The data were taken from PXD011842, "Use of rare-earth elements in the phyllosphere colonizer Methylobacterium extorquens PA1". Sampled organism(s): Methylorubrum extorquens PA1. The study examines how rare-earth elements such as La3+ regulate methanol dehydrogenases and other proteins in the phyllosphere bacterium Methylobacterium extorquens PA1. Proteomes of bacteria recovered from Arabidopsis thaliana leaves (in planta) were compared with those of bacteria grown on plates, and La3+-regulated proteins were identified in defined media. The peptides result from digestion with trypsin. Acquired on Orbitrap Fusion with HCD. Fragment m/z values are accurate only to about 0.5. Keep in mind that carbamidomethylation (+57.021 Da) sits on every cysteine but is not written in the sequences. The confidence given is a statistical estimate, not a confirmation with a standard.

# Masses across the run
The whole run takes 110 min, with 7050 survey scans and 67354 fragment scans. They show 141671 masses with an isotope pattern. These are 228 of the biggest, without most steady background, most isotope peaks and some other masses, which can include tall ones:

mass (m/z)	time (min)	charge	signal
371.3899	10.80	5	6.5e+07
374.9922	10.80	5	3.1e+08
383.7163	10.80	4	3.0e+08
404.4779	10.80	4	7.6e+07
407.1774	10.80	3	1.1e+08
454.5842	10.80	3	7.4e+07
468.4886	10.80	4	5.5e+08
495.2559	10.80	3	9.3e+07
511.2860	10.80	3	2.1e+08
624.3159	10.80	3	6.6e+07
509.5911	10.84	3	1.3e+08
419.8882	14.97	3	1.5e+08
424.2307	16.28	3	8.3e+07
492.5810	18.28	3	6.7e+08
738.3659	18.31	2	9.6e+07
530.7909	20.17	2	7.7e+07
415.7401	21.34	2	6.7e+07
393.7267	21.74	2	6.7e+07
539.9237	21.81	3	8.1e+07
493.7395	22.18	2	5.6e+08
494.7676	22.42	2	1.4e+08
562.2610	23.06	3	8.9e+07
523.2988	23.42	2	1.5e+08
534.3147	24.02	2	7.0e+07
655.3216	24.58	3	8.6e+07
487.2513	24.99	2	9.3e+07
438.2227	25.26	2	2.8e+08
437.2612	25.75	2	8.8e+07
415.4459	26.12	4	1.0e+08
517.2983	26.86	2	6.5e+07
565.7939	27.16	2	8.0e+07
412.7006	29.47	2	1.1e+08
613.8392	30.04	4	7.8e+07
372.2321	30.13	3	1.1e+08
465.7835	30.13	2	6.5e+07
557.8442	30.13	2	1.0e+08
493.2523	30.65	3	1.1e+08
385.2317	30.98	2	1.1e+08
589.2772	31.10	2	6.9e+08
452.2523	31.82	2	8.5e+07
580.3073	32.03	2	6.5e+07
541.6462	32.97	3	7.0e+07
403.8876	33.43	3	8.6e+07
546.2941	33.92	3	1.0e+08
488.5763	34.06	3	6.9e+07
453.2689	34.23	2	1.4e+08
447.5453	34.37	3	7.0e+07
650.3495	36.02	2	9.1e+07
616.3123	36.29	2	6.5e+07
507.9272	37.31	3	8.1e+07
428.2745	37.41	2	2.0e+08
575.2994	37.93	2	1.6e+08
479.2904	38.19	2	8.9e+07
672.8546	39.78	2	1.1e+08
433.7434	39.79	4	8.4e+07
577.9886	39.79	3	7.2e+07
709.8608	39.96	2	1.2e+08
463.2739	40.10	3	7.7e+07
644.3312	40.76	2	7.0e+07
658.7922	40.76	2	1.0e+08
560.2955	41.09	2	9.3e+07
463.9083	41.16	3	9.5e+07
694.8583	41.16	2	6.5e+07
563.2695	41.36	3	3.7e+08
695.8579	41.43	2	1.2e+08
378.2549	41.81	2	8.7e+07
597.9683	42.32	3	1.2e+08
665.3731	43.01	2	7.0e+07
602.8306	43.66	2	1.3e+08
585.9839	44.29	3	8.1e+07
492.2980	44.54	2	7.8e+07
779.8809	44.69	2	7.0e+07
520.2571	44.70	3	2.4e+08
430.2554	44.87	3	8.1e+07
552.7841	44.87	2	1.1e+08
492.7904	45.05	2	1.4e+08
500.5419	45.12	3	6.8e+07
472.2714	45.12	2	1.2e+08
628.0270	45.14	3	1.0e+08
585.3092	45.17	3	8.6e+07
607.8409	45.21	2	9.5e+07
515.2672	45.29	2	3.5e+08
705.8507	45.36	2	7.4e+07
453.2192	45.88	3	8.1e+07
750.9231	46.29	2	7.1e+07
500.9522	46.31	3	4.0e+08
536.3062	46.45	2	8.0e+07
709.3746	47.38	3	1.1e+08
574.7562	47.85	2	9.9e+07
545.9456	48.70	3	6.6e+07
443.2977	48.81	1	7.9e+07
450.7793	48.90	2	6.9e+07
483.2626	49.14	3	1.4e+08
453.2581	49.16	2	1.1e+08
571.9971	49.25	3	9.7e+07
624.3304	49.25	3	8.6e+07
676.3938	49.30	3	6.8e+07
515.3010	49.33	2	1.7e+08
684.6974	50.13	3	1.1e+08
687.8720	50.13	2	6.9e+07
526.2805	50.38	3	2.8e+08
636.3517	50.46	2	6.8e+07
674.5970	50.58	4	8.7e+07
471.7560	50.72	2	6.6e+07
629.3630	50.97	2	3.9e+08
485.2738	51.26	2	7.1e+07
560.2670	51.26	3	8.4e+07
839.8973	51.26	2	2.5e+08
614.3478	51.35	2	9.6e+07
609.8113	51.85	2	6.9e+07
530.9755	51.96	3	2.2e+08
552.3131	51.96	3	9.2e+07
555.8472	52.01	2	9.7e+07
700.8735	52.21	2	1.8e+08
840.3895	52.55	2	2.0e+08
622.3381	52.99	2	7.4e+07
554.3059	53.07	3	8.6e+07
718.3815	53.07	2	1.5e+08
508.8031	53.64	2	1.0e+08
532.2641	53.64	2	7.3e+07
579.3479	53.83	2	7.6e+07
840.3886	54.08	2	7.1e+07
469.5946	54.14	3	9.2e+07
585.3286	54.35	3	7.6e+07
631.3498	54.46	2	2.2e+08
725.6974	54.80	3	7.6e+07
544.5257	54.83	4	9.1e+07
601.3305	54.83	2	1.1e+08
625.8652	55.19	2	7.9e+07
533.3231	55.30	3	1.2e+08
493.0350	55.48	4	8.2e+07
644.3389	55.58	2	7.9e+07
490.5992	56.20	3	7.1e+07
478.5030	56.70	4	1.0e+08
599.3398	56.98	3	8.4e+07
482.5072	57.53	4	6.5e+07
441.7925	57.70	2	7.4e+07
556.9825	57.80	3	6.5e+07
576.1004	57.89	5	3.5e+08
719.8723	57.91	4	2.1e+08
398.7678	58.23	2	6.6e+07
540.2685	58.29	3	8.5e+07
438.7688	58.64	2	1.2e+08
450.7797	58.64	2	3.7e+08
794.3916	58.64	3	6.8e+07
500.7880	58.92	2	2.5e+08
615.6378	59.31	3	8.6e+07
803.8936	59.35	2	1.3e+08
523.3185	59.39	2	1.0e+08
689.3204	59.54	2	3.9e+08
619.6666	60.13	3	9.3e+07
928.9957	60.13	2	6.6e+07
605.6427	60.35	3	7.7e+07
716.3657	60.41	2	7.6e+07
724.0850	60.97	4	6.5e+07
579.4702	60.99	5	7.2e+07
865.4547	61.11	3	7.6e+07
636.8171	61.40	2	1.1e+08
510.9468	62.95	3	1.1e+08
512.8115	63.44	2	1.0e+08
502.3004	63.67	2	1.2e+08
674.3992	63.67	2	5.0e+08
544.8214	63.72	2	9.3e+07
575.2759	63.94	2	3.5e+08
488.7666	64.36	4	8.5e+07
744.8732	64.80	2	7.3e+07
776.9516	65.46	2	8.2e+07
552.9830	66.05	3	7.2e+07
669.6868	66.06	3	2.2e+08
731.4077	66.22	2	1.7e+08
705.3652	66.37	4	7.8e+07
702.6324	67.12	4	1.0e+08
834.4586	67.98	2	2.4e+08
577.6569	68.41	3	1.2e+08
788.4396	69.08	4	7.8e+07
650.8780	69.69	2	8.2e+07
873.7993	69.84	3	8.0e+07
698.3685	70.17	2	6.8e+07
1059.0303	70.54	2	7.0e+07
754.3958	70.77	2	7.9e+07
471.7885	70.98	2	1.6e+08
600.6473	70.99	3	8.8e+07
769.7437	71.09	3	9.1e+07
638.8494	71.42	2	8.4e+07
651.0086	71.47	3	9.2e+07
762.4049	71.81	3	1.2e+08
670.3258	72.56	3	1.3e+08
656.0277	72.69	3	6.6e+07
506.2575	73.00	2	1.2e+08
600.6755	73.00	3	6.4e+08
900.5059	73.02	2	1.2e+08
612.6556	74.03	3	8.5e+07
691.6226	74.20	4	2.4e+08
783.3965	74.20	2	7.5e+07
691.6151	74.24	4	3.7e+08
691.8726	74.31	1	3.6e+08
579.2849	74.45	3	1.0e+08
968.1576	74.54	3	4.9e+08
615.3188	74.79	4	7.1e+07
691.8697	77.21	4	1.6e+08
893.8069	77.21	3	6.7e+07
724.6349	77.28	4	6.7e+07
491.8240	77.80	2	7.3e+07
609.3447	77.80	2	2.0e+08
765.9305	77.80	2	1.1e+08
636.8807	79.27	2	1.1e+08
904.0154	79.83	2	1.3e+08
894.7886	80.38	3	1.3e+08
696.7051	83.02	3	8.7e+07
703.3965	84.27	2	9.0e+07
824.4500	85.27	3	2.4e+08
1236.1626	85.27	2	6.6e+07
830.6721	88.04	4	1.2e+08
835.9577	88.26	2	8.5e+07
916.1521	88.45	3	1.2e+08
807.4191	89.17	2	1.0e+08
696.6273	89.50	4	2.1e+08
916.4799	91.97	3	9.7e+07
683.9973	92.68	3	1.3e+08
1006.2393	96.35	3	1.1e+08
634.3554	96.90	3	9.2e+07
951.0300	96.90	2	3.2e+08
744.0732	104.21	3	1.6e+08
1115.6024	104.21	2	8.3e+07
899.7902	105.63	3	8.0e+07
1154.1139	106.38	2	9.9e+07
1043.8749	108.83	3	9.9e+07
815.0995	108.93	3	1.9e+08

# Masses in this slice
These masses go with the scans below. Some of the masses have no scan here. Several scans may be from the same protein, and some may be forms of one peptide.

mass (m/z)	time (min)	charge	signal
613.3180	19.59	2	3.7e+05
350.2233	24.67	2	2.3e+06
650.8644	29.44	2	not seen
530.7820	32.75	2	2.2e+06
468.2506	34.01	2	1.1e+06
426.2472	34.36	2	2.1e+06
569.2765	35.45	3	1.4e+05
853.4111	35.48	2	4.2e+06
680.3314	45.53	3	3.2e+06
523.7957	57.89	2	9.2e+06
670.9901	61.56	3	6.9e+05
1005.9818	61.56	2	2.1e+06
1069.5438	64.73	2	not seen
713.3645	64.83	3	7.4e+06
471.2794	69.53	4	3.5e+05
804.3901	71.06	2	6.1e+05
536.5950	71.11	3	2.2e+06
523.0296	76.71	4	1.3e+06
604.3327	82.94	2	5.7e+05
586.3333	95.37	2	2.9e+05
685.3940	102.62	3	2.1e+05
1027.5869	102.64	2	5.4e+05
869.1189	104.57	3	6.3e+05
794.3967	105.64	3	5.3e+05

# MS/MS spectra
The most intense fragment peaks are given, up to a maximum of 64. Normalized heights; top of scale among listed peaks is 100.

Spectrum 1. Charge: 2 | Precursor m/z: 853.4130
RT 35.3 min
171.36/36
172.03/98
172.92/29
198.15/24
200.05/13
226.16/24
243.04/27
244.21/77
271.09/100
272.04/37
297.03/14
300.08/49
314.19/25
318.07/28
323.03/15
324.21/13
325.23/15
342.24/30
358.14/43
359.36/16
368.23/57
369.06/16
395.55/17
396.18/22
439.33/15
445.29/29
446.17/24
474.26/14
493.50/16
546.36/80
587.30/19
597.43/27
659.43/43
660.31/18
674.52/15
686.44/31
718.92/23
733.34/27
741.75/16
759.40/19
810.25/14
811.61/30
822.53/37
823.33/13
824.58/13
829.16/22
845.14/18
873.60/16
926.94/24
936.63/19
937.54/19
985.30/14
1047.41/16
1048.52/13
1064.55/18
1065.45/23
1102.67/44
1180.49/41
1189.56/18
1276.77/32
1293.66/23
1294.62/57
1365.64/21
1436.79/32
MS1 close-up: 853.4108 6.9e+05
Peptide call: GNVAANDQNYLTSNPK - 99%
Source protein: Glutamate synthase subunit beta (KEC54_18005, A0AAX3WBY2, Methylorubrum extorquens)
Fragment matches: b2 at 172.03; y2-H2O at 226.16; y2 at 244.21; b3 at 271.09; a4 at 314.19; b4-NH3 at 325.23; b4 at 342.24; y3 at 358.14; b5-NH3 at 396.18; y4 at 445.29; y5 at 546.36; y6 at 659.43; y6 13C at 660.31; y7 at 822.53; y8 at 936.63; b10 at 1047.41; b10 13C at 1048.52; y9 at 1064.55; y11 at 1293.66

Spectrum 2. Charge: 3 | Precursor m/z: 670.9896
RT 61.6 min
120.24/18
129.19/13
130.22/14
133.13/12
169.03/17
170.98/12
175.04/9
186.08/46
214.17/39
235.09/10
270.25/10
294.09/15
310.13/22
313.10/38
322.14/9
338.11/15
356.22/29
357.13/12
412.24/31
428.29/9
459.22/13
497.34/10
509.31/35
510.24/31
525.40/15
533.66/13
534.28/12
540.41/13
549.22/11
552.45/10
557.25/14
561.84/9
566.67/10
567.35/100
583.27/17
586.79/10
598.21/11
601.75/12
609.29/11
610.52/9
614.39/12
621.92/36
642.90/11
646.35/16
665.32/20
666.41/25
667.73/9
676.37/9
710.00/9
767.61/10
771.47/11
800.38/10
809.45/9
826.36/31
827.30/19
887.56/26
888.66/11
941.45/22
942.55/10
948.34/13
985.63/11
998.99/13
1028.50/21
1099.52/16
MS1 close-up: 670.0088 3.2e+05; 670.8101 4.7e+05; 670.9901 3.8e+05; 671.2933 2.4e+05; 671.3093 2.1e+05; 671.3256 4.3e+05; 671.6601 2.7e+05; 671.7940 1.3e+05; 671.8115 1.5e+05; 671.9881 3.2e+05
Peptide call: NVVVIGGGDTASDCVGTSFR - 99%
Source protein: Glutamate synthase subunit beta (KEC54_18005, A0AAX3WBY2, Methylorubrum extorquens)
Fragment matches: F immonium at 120.24; y1 at 175.04; a2 at 186.08; b2 at 214.17; b3 at 313.10; y2 at 322.14; b4 at 412.24; a5 at 497.34; b5 at 525.40; y5 at 567.35; p-H2O(3+) at 665.32; y6 at 666.41; y16(2+) at 800.38; y7 at 826.36; y7 13C at 827.30; y8 at 941.45; y8 13C at 942.55; y9 at 1028.50; y10 at 1099.52

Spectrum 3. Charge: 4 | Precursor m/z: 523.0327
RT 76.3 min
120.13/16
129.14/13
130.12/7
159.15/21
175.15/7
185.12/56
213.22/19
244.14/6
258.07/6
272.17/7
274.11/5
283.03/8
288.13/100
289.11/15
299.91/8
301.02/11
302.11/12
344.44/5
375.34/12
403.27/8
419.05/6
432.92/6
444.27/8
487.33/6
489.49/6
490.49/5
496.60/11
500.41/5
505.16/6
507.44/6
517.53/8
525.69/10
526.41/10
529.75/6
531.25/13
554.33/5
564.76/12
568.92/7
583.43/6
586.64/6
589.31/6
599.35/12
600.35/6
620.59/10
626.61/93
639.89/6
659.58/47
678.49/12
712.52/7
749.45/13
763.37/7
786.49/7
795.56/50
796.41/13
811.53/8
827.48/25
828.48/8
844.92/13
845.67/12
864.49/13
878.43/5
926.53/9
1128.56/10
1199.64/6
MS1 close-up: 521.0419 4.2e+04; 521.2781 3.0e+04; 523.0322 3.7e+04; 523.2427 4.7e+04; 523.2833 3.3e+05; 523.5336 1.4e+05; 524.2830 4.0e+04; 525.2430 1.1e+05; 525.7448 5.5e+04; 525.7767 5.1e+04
Peptide call: LVLRAEEIDWDAFKDIR - 99%
Source protein: 4-hydroxy-3-methylbut-2-enyl diphosphate reductase (ispH, A0A1P8QTY5, Methylorubrum extorquens)
Fragment matches: F immonium at 120.13; W immonium at 159.15; y1 at 175.15; a2 at 185.12; b2 at 213.22; y2 at 288.13; y6(2+) at 375.34; y3 at 403.27; y7(2+) at 432.92; y8(2+) at 525.69; y4 at 531.25; y9(2+) at 583.43; y15(3+) at 626.61; y10(2+) at 639.89; y16(3+) at 659.58; y5 at 678.49; y6 at 749.45; y13-H2O(2+) at 795.56; b7 at 811.53; y7 at 864.49

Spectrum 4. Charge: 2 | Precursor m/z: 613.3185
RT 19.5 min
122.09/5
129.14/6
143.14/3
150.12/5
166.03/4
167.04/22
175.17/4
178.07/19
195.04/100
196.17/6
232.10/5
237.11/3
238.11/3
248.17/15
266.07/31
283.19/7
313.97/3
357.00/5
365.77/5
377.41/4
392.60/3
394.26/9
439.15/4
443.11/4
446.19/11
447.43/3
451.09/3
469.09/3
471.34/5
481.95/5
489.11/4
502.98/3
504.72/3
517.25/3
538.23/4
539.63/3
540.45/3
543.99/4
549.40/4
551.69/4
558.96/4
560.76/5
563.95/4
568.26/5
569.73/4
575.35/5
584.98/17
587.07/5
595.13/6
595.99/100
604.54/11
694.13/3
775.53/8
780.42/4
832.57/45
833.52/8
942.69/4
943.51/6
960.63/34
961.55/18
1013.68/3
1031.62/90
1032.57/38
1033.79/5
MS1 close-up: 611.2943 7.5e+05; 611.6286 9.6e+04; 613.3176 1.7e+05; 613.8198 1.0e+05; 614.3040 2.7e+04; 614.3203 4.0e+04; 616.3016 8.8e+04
Peptide call: GHAQGSLETIGR - 99%
Source protein: DNA topoisomerase 4 subunit B (parE, A0AAX3WA19, Methylorubrum extorquens)
Fragment matches: a2 at 167.04; y1 at 175.17; b2-NH3 at 178.07; b2 at 195.04; y2 at 232.10; a3 at 238.11; b3-H2O at 248.17; b3 at 266.07; b4 at 394.26; y4 at 446.19; b6 at 538.23; y5 at 575.35; y11(2+) at 584.98; p-H2O(2+) at 604.54; y7 at 775.53; b8 at 780.42; y8 at 832.57; y8 13C at 833.52; y9-H2O at 942.69; y9-NH3 at 943.51; y9 at 960.63; y9 13C at 961.55; y10-H2O at 1013.68; y10 at 1031.62; y10 13C at 1032.57

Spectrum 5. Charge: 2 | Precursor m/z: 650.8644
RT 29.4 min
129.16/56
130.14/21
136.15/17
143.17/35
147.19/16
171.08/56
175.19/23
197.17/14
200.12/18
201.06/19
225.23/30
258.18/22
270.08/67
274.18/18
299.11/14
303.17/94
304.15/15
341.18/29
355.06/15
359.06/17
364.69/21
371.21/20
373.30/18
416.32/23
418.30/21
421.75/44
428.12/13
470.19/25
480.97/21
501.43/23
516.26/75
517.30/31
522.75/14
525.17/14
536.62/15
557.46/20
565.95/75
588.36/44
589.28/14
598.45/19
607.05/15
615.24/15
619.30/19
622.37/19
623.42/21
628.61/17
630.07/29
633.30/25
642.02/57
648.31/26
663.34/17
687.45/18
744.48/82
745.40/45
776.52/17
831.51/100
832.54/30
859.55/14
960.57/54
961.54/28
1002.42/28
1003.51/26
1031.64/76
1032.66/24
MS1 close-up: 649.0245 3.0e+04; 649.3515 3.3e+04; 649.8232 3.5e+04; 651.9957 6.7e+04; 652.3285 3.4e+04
Peptide call: GLVAESGVAVDKR - 99%
Source protein: Glutamate synthase subunit beta (KEC54_18005, A0AAX3WBY2, Methylorubrum extorquens)
Fragment matches: a2 at 143.17; b2 at 171.08; y1 at 175.19; b3 at 270.08; y2 at 303.17; b4 at 341.18; y8(2+) at 416.32; y3 at 418.30; b5 at 470.19; y9(2+) at 480.97; y10(2+) at 516.26; y11(2+) at 565.95; y5 at 588.36; y5 13C at 589.28; y12(2+) at 622.37; p-H2O(2+) at 642.02; y6 at 687.45; y7 at 744.48; y7 13C at 745.40; y8 at 831.51; y8 13C at 832.54; y9 at 960.57; y9 13C at 961.54; y10 at 1031.64; y10 13C at 1032.66

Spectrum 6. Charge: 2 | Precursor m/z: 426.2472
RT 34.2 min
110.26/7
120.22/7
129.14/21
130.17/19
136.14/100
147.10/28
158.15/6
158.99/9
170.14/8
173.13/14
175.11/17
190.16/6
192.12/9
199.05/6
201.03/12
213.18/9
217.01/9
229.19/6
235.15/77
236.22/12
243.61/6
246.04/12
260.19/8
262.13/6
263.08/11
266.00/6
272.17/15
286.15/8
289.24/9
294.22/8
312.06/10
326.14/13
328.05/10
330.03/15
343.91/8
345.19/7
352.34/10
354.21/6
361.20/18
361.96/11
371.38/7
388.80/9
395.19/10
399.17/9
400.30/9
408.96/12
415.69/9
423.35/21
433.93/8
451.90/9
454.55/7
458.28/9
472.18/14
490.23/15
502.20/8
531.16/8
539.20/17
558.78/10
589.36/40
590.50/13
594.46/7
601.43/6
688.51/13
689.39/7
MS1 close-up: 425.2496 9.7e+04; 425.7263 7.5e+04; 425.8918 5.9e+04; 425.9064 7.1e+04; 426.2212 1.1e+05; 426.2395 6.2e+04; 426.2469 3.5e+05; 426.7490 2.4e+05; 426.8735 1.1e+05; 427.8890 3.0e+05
Peptide call: YVVETLK - 99%
Source protein: 4-hydroxy-3-methylbut-2-enyl diphosphate reductase (ispH, A0A1P8QTY5, Methylorubrum extorquens)
Fragment matches: y1 at 147.10; a2 at 235.15; y2 at 260.19; b2 at 263.08; y3 at 361.20; y4 at 490.23; y5 at 589.36; y5 13C at 590.50; y6 at 688.51; y6 13C at 689.39

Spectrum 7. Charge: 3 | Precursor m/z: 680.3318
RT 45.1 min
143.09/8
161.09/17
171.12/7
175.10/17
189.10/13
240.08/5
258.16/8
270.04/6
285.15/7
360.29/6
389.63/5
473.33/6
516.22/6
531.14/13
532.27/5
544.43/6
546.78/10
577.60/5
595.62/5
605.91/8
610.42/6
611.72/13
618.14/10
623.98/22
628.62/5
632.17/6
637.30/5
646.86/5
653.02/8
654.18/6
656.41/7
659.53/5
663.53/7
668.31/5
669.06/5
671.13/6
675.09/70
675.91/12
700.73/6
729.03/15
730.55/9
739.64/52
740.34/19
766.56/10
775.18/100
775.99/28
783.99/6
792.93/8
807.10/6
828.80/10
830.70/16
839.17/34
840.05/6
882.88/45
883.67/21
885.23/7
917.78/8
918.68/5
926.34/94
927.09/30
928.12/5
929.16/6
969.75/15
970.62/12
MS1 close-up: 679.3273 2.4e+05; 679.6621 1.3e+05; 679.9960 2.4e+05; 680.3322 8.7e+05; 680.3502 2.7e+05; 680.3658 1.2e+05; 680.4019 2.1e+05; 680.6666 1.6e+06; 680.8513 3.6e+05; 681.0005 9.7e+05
Peptide call: TSSSQAEGAEREFQAATLR - 99%
Source protein: Glutamate synthase subunit beta (KEC54_18005, A0AAX3WBY2, Methylorubrum extorquens)
Fragment matches: a2 at 161.09; b2-H2O at 171.12; y1 at 175.10; b2 at 189.10; b3-H2O at 258.16; y5 at 531.14; y5 13C at 532.27; y9(2+) at 546.78; y6 at 659.53; y12(2+) at 675.09; y13-H2O(2+) at 730.55; y13(2+) at 739.64; y14(2+) at 775.18; y15(2+) at 839.17; y16(2+) at 882.88; y17(2+) at 926.34; y18(2+) at 969.75

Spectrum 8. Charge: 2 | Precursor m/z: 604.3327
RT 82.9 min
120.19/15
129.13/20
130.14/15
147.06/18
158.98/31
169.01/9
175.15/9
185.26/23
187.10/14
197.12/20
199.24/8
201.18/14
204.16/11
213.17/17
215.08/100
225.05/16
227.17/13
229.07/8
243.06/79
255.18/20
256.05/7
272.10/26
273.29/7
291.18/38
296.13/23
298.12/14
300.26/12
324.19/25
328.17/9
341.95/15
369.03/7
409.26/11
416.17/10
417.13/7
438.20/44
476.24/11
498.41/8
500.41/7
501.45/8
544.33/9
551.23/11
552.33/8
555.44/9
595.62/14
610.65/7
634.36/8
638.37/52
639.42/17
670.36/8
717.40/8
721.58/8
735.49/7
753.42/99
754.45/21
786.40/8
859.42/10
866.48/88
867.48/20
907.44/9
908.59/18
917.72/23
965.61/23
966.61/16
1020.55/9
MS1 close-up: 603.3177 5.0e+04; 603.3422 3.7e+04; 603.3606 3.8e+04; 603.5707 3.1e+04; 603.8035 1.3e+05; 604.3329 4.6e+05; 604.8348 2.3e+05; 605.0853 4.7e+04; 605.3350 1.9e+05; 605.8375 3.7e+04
Peptide call: ELVLDSIFSGK - 99%
Source protein: DNA topoisomerase 4 subunit B (parE, A0AAX3WA19, Methylorubrum extorquens)
Fragment matches: F immonium at 120.19; y1-H2O at 129.13; y1 at 147.06; y2-NH3 at 187.10; y2 at 204.16; a2 at 215.08; b2-H2O at 225.05; b2 at 243.06; y3 at 291.18; b3-H2O at 324.19; y4 at 438.20; y5 at 551.23; p-H2O(2+) at 595.62; y6 at 638.37; y7-H2O at 735.49; y7 at 753.42; y7 13C at 754.45; y8 at 866.48; y8 13C at 867.48; y9 at 965.61; y9 13C at 966.61

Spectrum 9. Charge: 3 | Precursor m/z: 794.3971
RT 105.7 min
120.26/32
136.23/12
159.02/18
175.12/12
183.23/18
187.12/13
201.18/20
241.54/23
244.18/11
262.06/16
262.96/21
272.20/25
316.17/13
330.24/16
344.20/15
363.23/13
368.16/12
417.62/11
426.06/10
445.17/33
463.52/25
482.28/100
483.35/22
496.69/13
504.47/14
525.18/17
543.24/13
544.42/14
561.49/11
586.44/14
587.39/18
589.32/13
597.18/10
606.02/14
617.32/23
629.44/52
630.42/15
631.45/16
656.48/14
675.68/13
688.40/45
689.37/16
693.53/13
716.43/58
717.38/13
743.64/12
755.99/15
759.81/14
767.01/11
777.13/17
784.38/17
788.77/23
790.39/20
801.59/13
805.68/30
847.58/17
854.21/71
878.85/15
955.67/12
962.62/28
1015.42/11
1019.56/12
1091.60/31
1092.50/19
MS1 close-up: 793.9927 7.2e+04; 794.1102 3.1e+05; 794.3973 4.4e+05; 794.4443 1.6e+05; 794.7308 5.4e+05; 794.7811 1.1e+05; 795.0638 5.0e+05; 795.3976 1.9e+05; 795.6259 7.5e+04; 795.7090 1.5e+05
Peptide call: FDVTVDQVSVTVEDMSFPLPR - 99%
Source protein: 4-hydroxy-3-methylbut-2-enyl diphosphate reductase (ispH, A0A1P8QTY5, Methylorubrum extorquens)
Fragment matches: F immonium at 120.26; y1 at 175.12; y2 at 272.20; b3-H2O at 344.20; b4-H2O at 445.17; y4 at 482.28; y4 13C at 483.35; b5-H2O at 544.42; y5 at 629.44; y5 13C at 630.42; y6 at 716.43; y6 13C at 717.38; y7 at 847.58; y8 at 962.62; y9 at 1091.60; y9 13C at 1092.50

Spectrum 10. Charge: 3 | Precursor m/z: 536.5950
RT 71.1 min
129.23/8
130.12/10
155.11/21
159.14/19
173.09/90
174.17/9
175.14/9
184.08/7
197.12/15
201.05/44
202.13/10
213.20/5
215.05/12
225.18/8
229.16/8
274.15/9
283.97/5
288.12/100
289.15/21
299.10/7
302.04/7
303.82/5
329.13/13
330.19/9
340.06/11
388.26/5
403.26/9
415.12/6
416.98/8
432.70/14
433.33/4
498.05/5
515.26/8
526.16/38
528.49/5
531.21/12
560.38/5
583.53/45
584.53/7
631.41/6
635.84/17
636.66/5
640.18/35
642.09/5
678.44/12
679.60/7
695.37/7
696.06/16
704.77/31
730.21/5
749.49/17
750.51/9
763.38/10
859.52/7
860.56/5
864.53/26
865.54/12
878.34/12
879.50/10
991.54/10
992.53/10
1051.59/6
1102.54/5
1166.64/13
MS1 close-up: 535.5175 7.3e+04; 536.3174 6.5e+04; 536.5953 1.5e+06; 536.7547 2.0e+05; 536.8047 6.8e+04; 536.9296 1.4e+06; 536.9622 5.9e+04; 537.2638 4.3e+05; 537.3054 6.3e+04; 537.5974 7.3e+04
Against scan 3, the neutral mass is about 481.34 Da lighter. The peaks in common include that scan's y4, y5, y6, y7, y7(2+), y8(2+), y9(2+) and y10(2+).
Peptide call: AEEIDWDAFKDIR - 99%
Source protein: 4-hydroxy-3-methylbut-2-enyl diphosphate reductase (ispH, A0A1P8QTY5, Methylorubrum extorquens)
Fragment matches: W immonium at 159.14; a2 at 173.09; y1 at 175.14; b2 at 201.05; y2 at 288.12; a3 at 302.04; y5(2+) at 340.06; y3 at 403.26; y7(2+) at 432.70; y8(2+) at 526.16; y4 at 531.21; y9(2+) at 583.53; y10(2+) at 640.18; y5 at 678.44; y11-H2O(2+) at 695.37; y11(2+) at 704.77; y6 at 749.49; y6 13C at 750.51; b7 at 859.52; y7 at 864.53; y7 13C at 865.54

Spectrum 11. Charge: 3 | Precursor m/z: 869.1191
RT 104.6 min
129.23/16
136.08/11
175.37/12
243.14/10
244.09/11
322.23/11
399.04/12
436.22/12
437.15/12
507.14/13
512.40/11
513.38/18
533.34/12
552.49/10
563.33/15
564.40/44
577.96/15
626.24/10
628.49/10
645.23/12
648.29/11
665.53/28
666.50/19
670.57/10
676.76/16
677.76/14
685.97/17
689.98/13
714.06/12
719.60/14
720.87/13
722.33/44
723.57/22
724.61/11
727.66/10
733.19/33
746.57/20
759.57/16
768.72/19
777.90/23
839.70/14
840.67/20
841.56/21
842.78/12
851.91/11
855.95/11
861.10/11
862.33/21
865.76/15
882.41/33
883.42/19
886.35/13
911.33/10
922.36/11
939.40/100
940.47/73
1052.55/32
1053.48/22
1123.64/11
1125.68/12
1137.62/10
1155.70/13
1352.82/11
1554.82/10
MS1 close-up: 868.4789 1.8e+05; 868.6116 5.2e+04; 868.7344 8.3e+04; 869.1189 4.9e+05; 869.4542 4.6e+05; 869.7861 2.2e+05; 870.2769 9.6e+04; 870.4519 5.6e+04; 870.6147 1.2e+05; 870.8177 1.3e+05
Peptide call: DKLGANQLISDLTLALGCGTGANFR - 99%
Source protein: DNA topoisomerase 4 subunit B (parE, A0AAX3WA19, Methylorubrum extorquens)
Fragment matches: y1 at 175.37; b5(2+) at 243.14; b2 at 244.09; y2 at 322.23; y3 at 436.22; y4 at 507.14; y5 at 564.40; y6-NH3 at 648.29; y6 at 665.53; y7 at 722.33; b14-H2O(2+) at 733.19; b15(2+) at 777.90; b8 at 840.67; y8 at 882.41; y9-NH3 at 922.36; y9 at 939.40; y9 13C at 940.47; y10 at 1052.55; y10 13C at 1053.48; y11 at 1123.64; b11-H2O at 1137.62; b11 at 1155.70

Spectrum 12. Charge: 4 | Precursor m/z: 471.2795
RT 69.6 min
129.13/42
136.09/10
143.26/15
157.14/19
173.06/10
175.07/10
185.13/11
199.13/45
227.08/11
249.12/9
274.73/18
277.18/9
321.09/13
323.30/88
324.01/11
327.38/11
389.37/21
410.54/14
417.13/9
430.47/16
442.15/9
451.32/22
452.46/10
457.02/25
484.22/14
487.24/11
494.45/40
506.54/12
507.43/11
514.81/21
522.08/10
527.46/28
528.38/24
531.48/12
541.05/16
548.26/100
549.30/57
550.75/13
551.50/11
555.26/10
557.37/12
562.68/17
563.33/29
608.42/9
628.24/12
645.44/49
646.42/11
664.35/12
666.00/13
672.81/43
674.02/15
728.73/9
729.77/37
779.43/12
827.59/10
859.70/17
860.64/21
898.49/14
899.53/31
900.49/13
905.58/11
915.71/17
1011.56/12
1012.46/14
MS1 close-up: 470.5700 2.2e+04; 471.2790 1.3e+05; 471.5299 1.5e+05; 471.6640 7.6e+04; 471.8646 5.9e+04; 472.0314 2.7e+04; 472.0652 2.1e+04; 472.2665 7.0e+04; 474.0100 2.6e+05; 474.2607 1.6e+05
Peptide call: LIDKGHLYLAIPPLYR - 98%
Source protein: DNA topoisomerase 4 subunit B (parE, A0AAX3WA19, Methylorubrum extorquens)
Fragment matches: Y immonium at 136.09; y1-H2O at 157.14; y1 at 175.07; a2 at 199.13; b2 at 227.08; y4(2+) at 274.73; y5(2+) at 323.30; b7(2+) at 389.37; y3 at 451.32; b5 or b9(2+) at 527.46; y4 at 548.26; y5 at 645.44; b6 at 664.35

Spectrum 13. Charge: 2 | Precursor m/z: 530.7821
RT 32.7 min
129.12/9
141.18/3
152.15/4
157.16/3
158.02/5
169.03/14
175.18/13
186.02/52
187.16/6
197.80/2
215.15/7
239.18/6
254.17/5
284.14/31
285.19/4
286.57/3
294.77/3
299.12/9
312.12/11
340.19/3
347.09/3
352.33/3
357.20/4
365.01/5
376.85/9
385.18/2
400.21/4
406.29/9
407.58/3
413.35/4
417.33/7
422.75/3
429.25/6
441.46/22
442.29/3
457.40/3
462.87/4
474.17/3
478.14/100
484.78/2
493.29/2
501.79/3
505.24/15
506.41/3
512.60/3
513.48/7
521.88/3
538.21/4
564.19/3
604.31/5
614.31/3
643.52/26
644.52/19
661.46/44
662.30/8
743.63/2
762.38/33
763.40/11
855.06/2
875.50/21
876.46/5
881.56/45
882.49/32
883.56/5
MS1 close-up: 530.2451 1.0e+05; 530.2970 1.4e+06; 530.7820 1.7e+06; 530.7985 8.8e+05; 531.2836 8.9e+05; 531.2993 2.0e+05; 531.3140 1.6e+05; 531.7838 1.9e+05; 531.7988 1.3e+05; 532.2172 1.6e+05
Peptide call: GQLTGVVCAR - 99%
Source protein: Glutamate synthase subunit beta (KEC54_18005, A0AAX3WBY2, Methylorubrum extorquens)
Fragment matches: y1-H2O at 157.16; b2-NH3 at 169.03; y1 at 175.18; b2 at 186.02; b3 at 299.12; b4 at 400.21; y3 at 406.29; b5 at 457.40; y4 at 505.24; y4 13C at 506.41; b6-H2O at 538.21; y5 at 604.31; y6 at 661.46; y6 13C at 662.30; y7 at 762.38; y7 13C at 763.40; y8 at 875.50; y8 13C at 876.46

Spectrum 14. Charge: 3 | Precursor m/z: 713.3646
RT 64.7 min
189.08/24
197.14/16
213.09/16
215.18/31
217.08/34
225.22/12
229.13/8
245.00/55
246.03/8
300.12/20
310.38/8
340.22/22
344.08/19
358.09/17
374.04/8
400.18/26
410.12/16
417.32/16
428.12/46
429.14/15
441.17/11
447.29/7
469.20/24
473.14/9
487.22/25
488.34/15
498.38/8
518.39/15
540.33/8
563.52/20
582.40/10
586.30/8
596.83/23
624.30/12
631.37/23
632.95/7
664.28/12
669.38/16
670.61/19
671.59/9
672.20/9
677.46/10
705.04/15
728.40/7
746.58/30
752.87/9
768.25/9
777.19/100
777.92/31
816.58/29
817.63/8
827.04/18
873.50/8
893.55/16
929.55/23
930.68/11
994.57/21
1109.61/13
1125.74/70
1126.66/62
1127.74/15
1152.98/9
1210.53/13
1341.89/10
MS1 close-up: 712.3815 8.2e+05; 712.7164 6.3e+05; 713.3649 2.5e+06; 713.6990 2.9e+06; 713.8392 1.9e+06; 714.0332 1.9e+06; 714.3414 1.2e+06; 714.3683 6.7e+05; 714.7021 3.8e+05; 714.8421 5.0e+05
Peptide call: ELDEVPDSGAPVIFSAHGVAK - 99%
Source protein: 4-hydroxy-3-methylbut-2-enyl diphosphate reductase (ispH, A0A1P8QTY5, Methylorubrum extorquens)
Fragment matches: a2 at 215.18; b2-H2O at 225.22; y3-NH3 at 300.12; b3-H2O at 340.22; b3 at 358.09; y4 at 374.04; b4-H2O at 469.20; b4 at 487.22; b10-H2O(2+) at 498.38; y11(2+) at 563.52; y6 at 582.40; b5 at 586.30; y19(3+) at 632.95; y7 at 669.38; y20(3+) or y14(2+) at 670.61; y15(2+) at 728.40; y16(2+) at 777.19; y8 at 816.58; y8 13C at 817.63; y9 at 929.55; y9 13C at 930.68; y11 at 1125.74; y11 13C at 1126.66

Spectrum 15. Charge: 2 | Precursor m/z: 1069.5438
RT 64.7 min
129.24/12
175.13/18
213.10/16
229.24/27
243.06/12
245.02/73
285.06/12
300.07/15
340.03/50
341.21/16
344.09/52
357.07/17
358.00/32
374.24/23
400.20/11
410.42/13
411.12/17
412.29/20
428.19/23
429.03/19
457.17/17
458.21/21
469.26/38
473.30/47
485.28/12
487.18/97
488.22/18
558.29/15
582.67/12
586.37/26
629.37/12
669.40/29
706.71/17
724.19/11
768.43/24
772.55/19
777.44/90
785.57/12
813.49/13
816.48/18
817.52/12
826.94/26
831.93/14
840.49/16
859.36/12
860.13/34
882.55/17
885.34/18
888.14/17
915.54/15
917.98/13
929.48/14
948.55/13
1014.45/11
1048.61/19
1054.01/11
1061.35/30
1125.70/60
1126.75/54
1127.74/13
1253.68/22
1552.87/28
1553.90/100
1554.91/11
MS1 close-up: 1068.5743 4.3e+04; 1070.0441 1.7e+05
The same neutral mass as scan 14, at another charge and at about the same time. Shared peaks include scan 14's b3, b4, b5, y4, y7, y8, y9 and y11.
Peptide call: ELDEVPDSGAPVIFSAHGVAK - 99%
Source protein: 4-hydroxy-3-methylbut-2-enyl diphosphate reductase (ispH, A0A1P8QTY5, Methylorubrum extorquens)
Fragment matches: b2 at 243.06; b3 at 358.00; y4 at 374.24; b4-H2O at 469.26; b4 at 487.18; b4 13C at 488.22; a5 at 558.29; b5 at 586.37; y7 at 669.40; y8 at 816.48; y17(2+) at 826.94; b8 at 885.34; y9 at 929.48; y19(2+) at 948.55; p-NH3(2+) at 1061.35; y11 at 1125.70; y11 13C at 1126.75; y13 at 1253.68; y16 at 1552.87

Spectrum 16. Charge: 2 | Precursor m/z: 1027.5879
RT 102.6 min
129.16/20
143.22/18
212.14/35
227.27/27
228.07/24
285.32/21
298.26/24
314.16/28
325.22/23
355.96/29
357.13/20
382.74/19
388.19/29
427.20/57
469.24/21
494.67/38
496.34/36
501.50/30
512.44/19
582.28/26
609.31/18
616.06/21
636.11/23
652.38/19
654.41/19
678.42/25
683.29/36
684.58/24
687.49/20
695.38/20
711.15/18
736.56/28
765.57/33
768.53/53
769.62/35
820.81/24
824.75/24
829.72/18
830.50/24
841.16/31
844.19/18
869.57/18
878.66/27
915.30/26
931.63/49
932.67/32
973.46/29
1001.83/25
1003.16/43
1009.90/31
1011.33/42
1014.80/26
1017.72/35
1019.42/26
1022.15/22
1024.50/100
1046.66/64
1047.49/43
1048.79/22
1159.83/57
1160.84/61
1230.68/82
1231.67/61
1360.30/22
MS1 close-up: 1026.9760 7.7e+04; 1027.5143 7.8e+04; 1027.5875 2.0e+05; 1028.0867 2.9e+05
Peptide call: LLAELNGLALDYPAVIAAAR - 99%
Source protein: 4-diphosphocytidyl-2-C-methyl-D-erythritol kinase (ispE, A9VX42, Methylorubrum extorquens)
Fragment matches: b2 at 227.27; b3 at 298.26; y4 at 388.19; b4 at 427.20; y5 at 501.50; a5 at 512.44; y12(2+) at 616.06; b6 at 654.41; y8 at 768.53; b8 at 824.75; b9-NH3 at 878.66; y9 at 931.63; y9 13C at 932.67; y10 at 1046.66; y10 13C at 1047.49; y11 at 1159.83; y12 at 1230.68; y12 13C at 1231.67

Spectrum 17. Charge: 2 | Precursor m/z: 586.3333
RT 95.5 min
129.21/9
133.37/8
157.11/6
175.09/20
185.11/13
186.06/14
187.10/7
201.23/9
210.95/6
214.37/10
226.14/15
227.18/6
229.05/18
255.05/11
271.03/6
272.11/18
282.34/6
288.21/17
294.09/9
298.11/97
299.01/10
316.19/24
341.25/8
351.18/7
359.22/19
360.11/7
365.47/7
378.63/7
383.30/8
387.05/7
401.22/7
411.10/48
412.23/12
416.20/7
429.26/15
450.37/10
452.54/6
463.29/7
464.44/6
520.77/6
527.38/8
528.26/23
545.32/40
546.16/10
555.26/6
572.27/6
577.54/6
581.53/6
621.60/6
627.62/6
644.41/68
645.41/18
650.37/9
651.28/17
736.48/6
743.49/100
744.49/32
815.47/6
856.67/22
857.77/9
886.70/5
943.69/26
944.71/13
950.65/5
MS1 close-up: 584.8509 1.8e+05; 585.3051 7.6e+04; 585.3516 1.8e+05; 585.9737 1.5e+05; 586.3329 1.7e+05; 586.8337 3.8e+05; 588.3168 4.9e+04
Peptide call: (+43.01)-GQSLVVWAIR - 90%
Source protein: Glutamate synthase subunit beta (KEC54_18005, A0AAX3WBY2, Methylorubrum extorquens)
Fragment matches: y1-H2O at 157.11; y1 at 175.09; a2 at 201.23; b2 at 229.05; y2 at 288.21; b3-H2O at 298.11; b3 at 316.19; y3-H2O at 341.25; y3 at 359.22; a4 at 401.22; b4-H2O at 411.10; b4 at 429.26; b5 at 528.26; y4 at 545.32; y4 13C at 546.16; p-H2O(2+) at 577.54; y5 at 644.41; y5 13C at 645.41; y6 at 743.49; y6 13C at 744.49; y7 at 856.67; y7 13C at 857.77; y8 at 943.69; y8 13C at 944.71

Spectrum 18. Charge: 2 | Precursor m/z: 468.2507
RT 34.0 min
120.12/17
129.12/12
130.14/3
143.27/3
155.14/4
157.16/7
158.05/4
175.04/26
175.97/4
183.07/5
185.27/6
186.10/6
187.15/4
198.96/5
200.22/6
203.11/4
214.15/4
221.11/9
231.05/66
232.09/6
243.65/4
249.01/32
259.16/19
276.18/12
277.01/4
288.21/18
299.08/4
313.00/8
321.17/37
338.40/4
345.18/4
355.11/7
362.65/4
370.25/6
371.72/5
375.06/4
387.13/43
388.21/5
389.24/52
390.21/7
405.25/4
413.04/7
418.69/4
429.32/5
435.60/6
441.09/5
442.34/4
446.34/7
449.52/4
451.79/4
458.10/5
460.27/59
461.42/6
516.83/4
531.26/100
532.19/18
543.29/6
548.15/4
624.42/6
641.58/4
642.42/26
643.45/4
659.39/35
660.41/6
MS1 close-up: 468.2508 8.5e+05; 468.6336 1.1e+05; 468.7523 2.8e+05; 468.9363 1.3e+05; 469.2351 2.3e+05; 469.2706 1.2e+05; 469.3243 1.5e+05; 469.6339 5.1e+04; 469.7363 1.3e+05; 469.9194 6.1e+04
Against scan 7, the neutral mass is about 1103.49 Da lighter. Recurring here: scan 7's y1, y5 and y6.
Peptide call: EFQAATLR - 99%
Source protein: Glutamate synthase subunit beta (KEC54_18005, A0AAX3WBY2, Methylorubrum extorquens)
Fragment matches: F immonium at 120.12; y1 at 175.04; y4(2+) at 231.05; a2 at 249.01; b2-H2O at 259.16; y2 at 288.21; b3-H2O at 387.13; y3 at 389.24; y3 13C at 390.21; b3 at 405.25; y4 at 460.27; y4 13C at 461.42; y5 at 531.26; y5 13C at 532.19; y6-NH3 at 642.42; y6-NH3 13C at 643.45; y6 at 659.39; y6 13C at 660.41

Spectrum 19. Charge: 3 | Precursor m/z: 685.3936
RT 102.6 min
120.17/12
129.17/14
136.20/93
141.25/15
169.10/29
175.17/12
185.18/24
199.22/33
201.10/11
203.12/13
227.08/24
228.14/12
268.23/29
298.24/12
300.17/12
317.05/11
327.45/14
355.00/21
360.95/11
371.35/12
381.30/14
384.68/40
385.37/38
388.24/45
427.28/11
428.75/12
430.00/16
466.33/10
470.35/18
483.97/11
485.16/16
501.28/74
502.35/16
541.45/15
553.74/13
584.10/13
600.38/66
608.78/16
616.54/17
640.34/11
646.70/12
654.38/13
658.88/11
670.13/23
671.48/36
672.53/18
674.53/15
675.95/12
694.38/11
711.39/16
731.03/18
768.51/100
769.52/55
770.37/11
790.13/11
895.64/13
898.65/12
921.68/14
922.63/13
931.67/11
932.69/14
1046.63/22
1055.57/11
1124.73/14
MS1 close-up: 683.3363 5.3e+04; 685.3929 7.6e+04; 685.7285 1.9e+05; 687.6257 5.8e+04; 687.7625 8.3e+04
Same neutral mass as scan 16, in a different charge state and at about the same time. Shared peaks include that scan's b2, b3, b4, b6, y4, y5, y8 and y10.
Peptide call: LLAELNGLALDYPAVIAAAR - 99%
Source protein: 4-diphosphocytidyl-2-C-methyl-D-erythritol kinase (ispE, A9VX42, Methylorubrum extorquens)
Fragment matches: Y immonium at 136.20; y1 at 175.17; a2 at 199.22; b2 at 227.08; b3 at 298.24; y3-NH3 at 300.17; y3 at 317.05; y8(2+) at 384.68; y4 at 388.24; b4 at 427.28; y9(2+) at 466.33; y5 at 501.28; y5 13C at 502.35; y6 at 600.38; b6 at 654.38; y7 at 671.48; b7-NH3 at 694.38; b7 at 711.39; y8 at 768.51; y8 13C at 769.52; b9 at 895.64; y9 or b19-H2O(2+) at 931.67; y10 at 1046.63

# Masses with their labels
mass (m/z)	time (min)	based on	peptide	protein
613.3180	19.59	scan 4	GHAQGSLETIGR	parE
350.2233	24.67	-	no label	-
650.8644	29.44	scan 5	GLVAESGVAVDKR	Glutamate synthase subunit beta (A0AAX3WBY2)
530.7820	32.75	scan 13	GQLTGVVCAR	Glutamate synthase subunit beta (A0AAX3WBY2)
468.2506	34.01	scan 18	EFQAATLR	Glutamate synthase subunit beta (A0AAX3WBY2)
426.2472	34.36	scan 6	YVVETLK	ispH
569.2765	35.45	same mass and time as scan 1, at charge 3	GNVAANDQNYLTSNPK	Glutamate synthase subunit beta (A0AAX3WBY2)
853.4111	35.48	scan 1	GNVAANDQNYLTSNPK	Glutamate synthase subunit beta (A0AAX3WBY2)
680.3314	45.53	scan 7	TSSSQAEGAEREFQAATLR	Glutamate synthase subunit beta (A0AAX3WBY2)
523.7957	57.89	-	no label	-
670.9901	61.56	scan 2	NVVVIGGGDTASDCVGTSFR	Glutamate synthase subunit beta (A0AAX3WBY2)
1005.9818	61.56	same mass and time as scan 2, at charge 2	NVVVIGGGDTASDCVGTSFR	Glutamate synthase subunit beta (A0AAX3WBY2)
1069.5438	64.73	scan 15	ELDEVPDSGAPVIFSAHGVAK	ispH
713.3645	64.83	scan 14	ELDEVPDSGAPVIFSAHGVAK	ispH
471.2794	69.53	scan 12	LIDKGHLYLAIPPLYR	parE
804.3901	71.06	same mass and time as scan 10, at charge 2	AEEIDWDAFKDIR	ispH
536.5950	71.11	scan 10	AEEIDWDAFKDIR	ispH
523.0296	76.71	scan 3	LVLRAEEIDWDAFKDIR	ispH
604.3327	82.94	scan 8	ELVLDSIFSGK	parE
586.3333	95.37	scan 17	(+43.01)-GQSLVVWAIR	Glutamate synthase subunit beta (A0AAX3WBY2)
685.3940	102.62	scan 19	LLAELNGLALDYPAVIAAAR	ispE
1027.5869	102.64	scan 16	LLAELNGLALDYPAVIAAAR	ispE
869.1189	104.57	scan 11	DKLGANQLISDLTLALGCGTGANFR	parE
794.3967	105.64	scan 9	FDVTVDQVSVTVEDMSFPLPR	ispH

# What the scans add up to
- Scans 1, 2, 5, 7, 13, 17 and 18: 7 peptides of Glutamate synthase subunit beta (KEC54_18005, A0AAX3WBY2, Methylorubrum extorquens). These scans cover residues 289-308, 342-360, 367-376, 409-437 and 447-456 of its 477 residues.
- Scans 3, 6, 9, 10, 14 and 15: 5 peptides of 4-hydroxy-3-methylbut-2-enyl diphosphate reductase (ispH, A0A1P8QTY5, Methylorubrum extorquens). These scans cover residues 70-76, 85-105, 270-286 and 312-332 of its 340 residues.
- Scans 4, 8, 11 and 12: 4 peptides of DNA topoisomerase 4 subunit B (parE, A0AAX3WA19, Methylorubrum extorquens). These scans cover residues 187-198, 281-291, 506-530 and 567-582 of its 685 residues.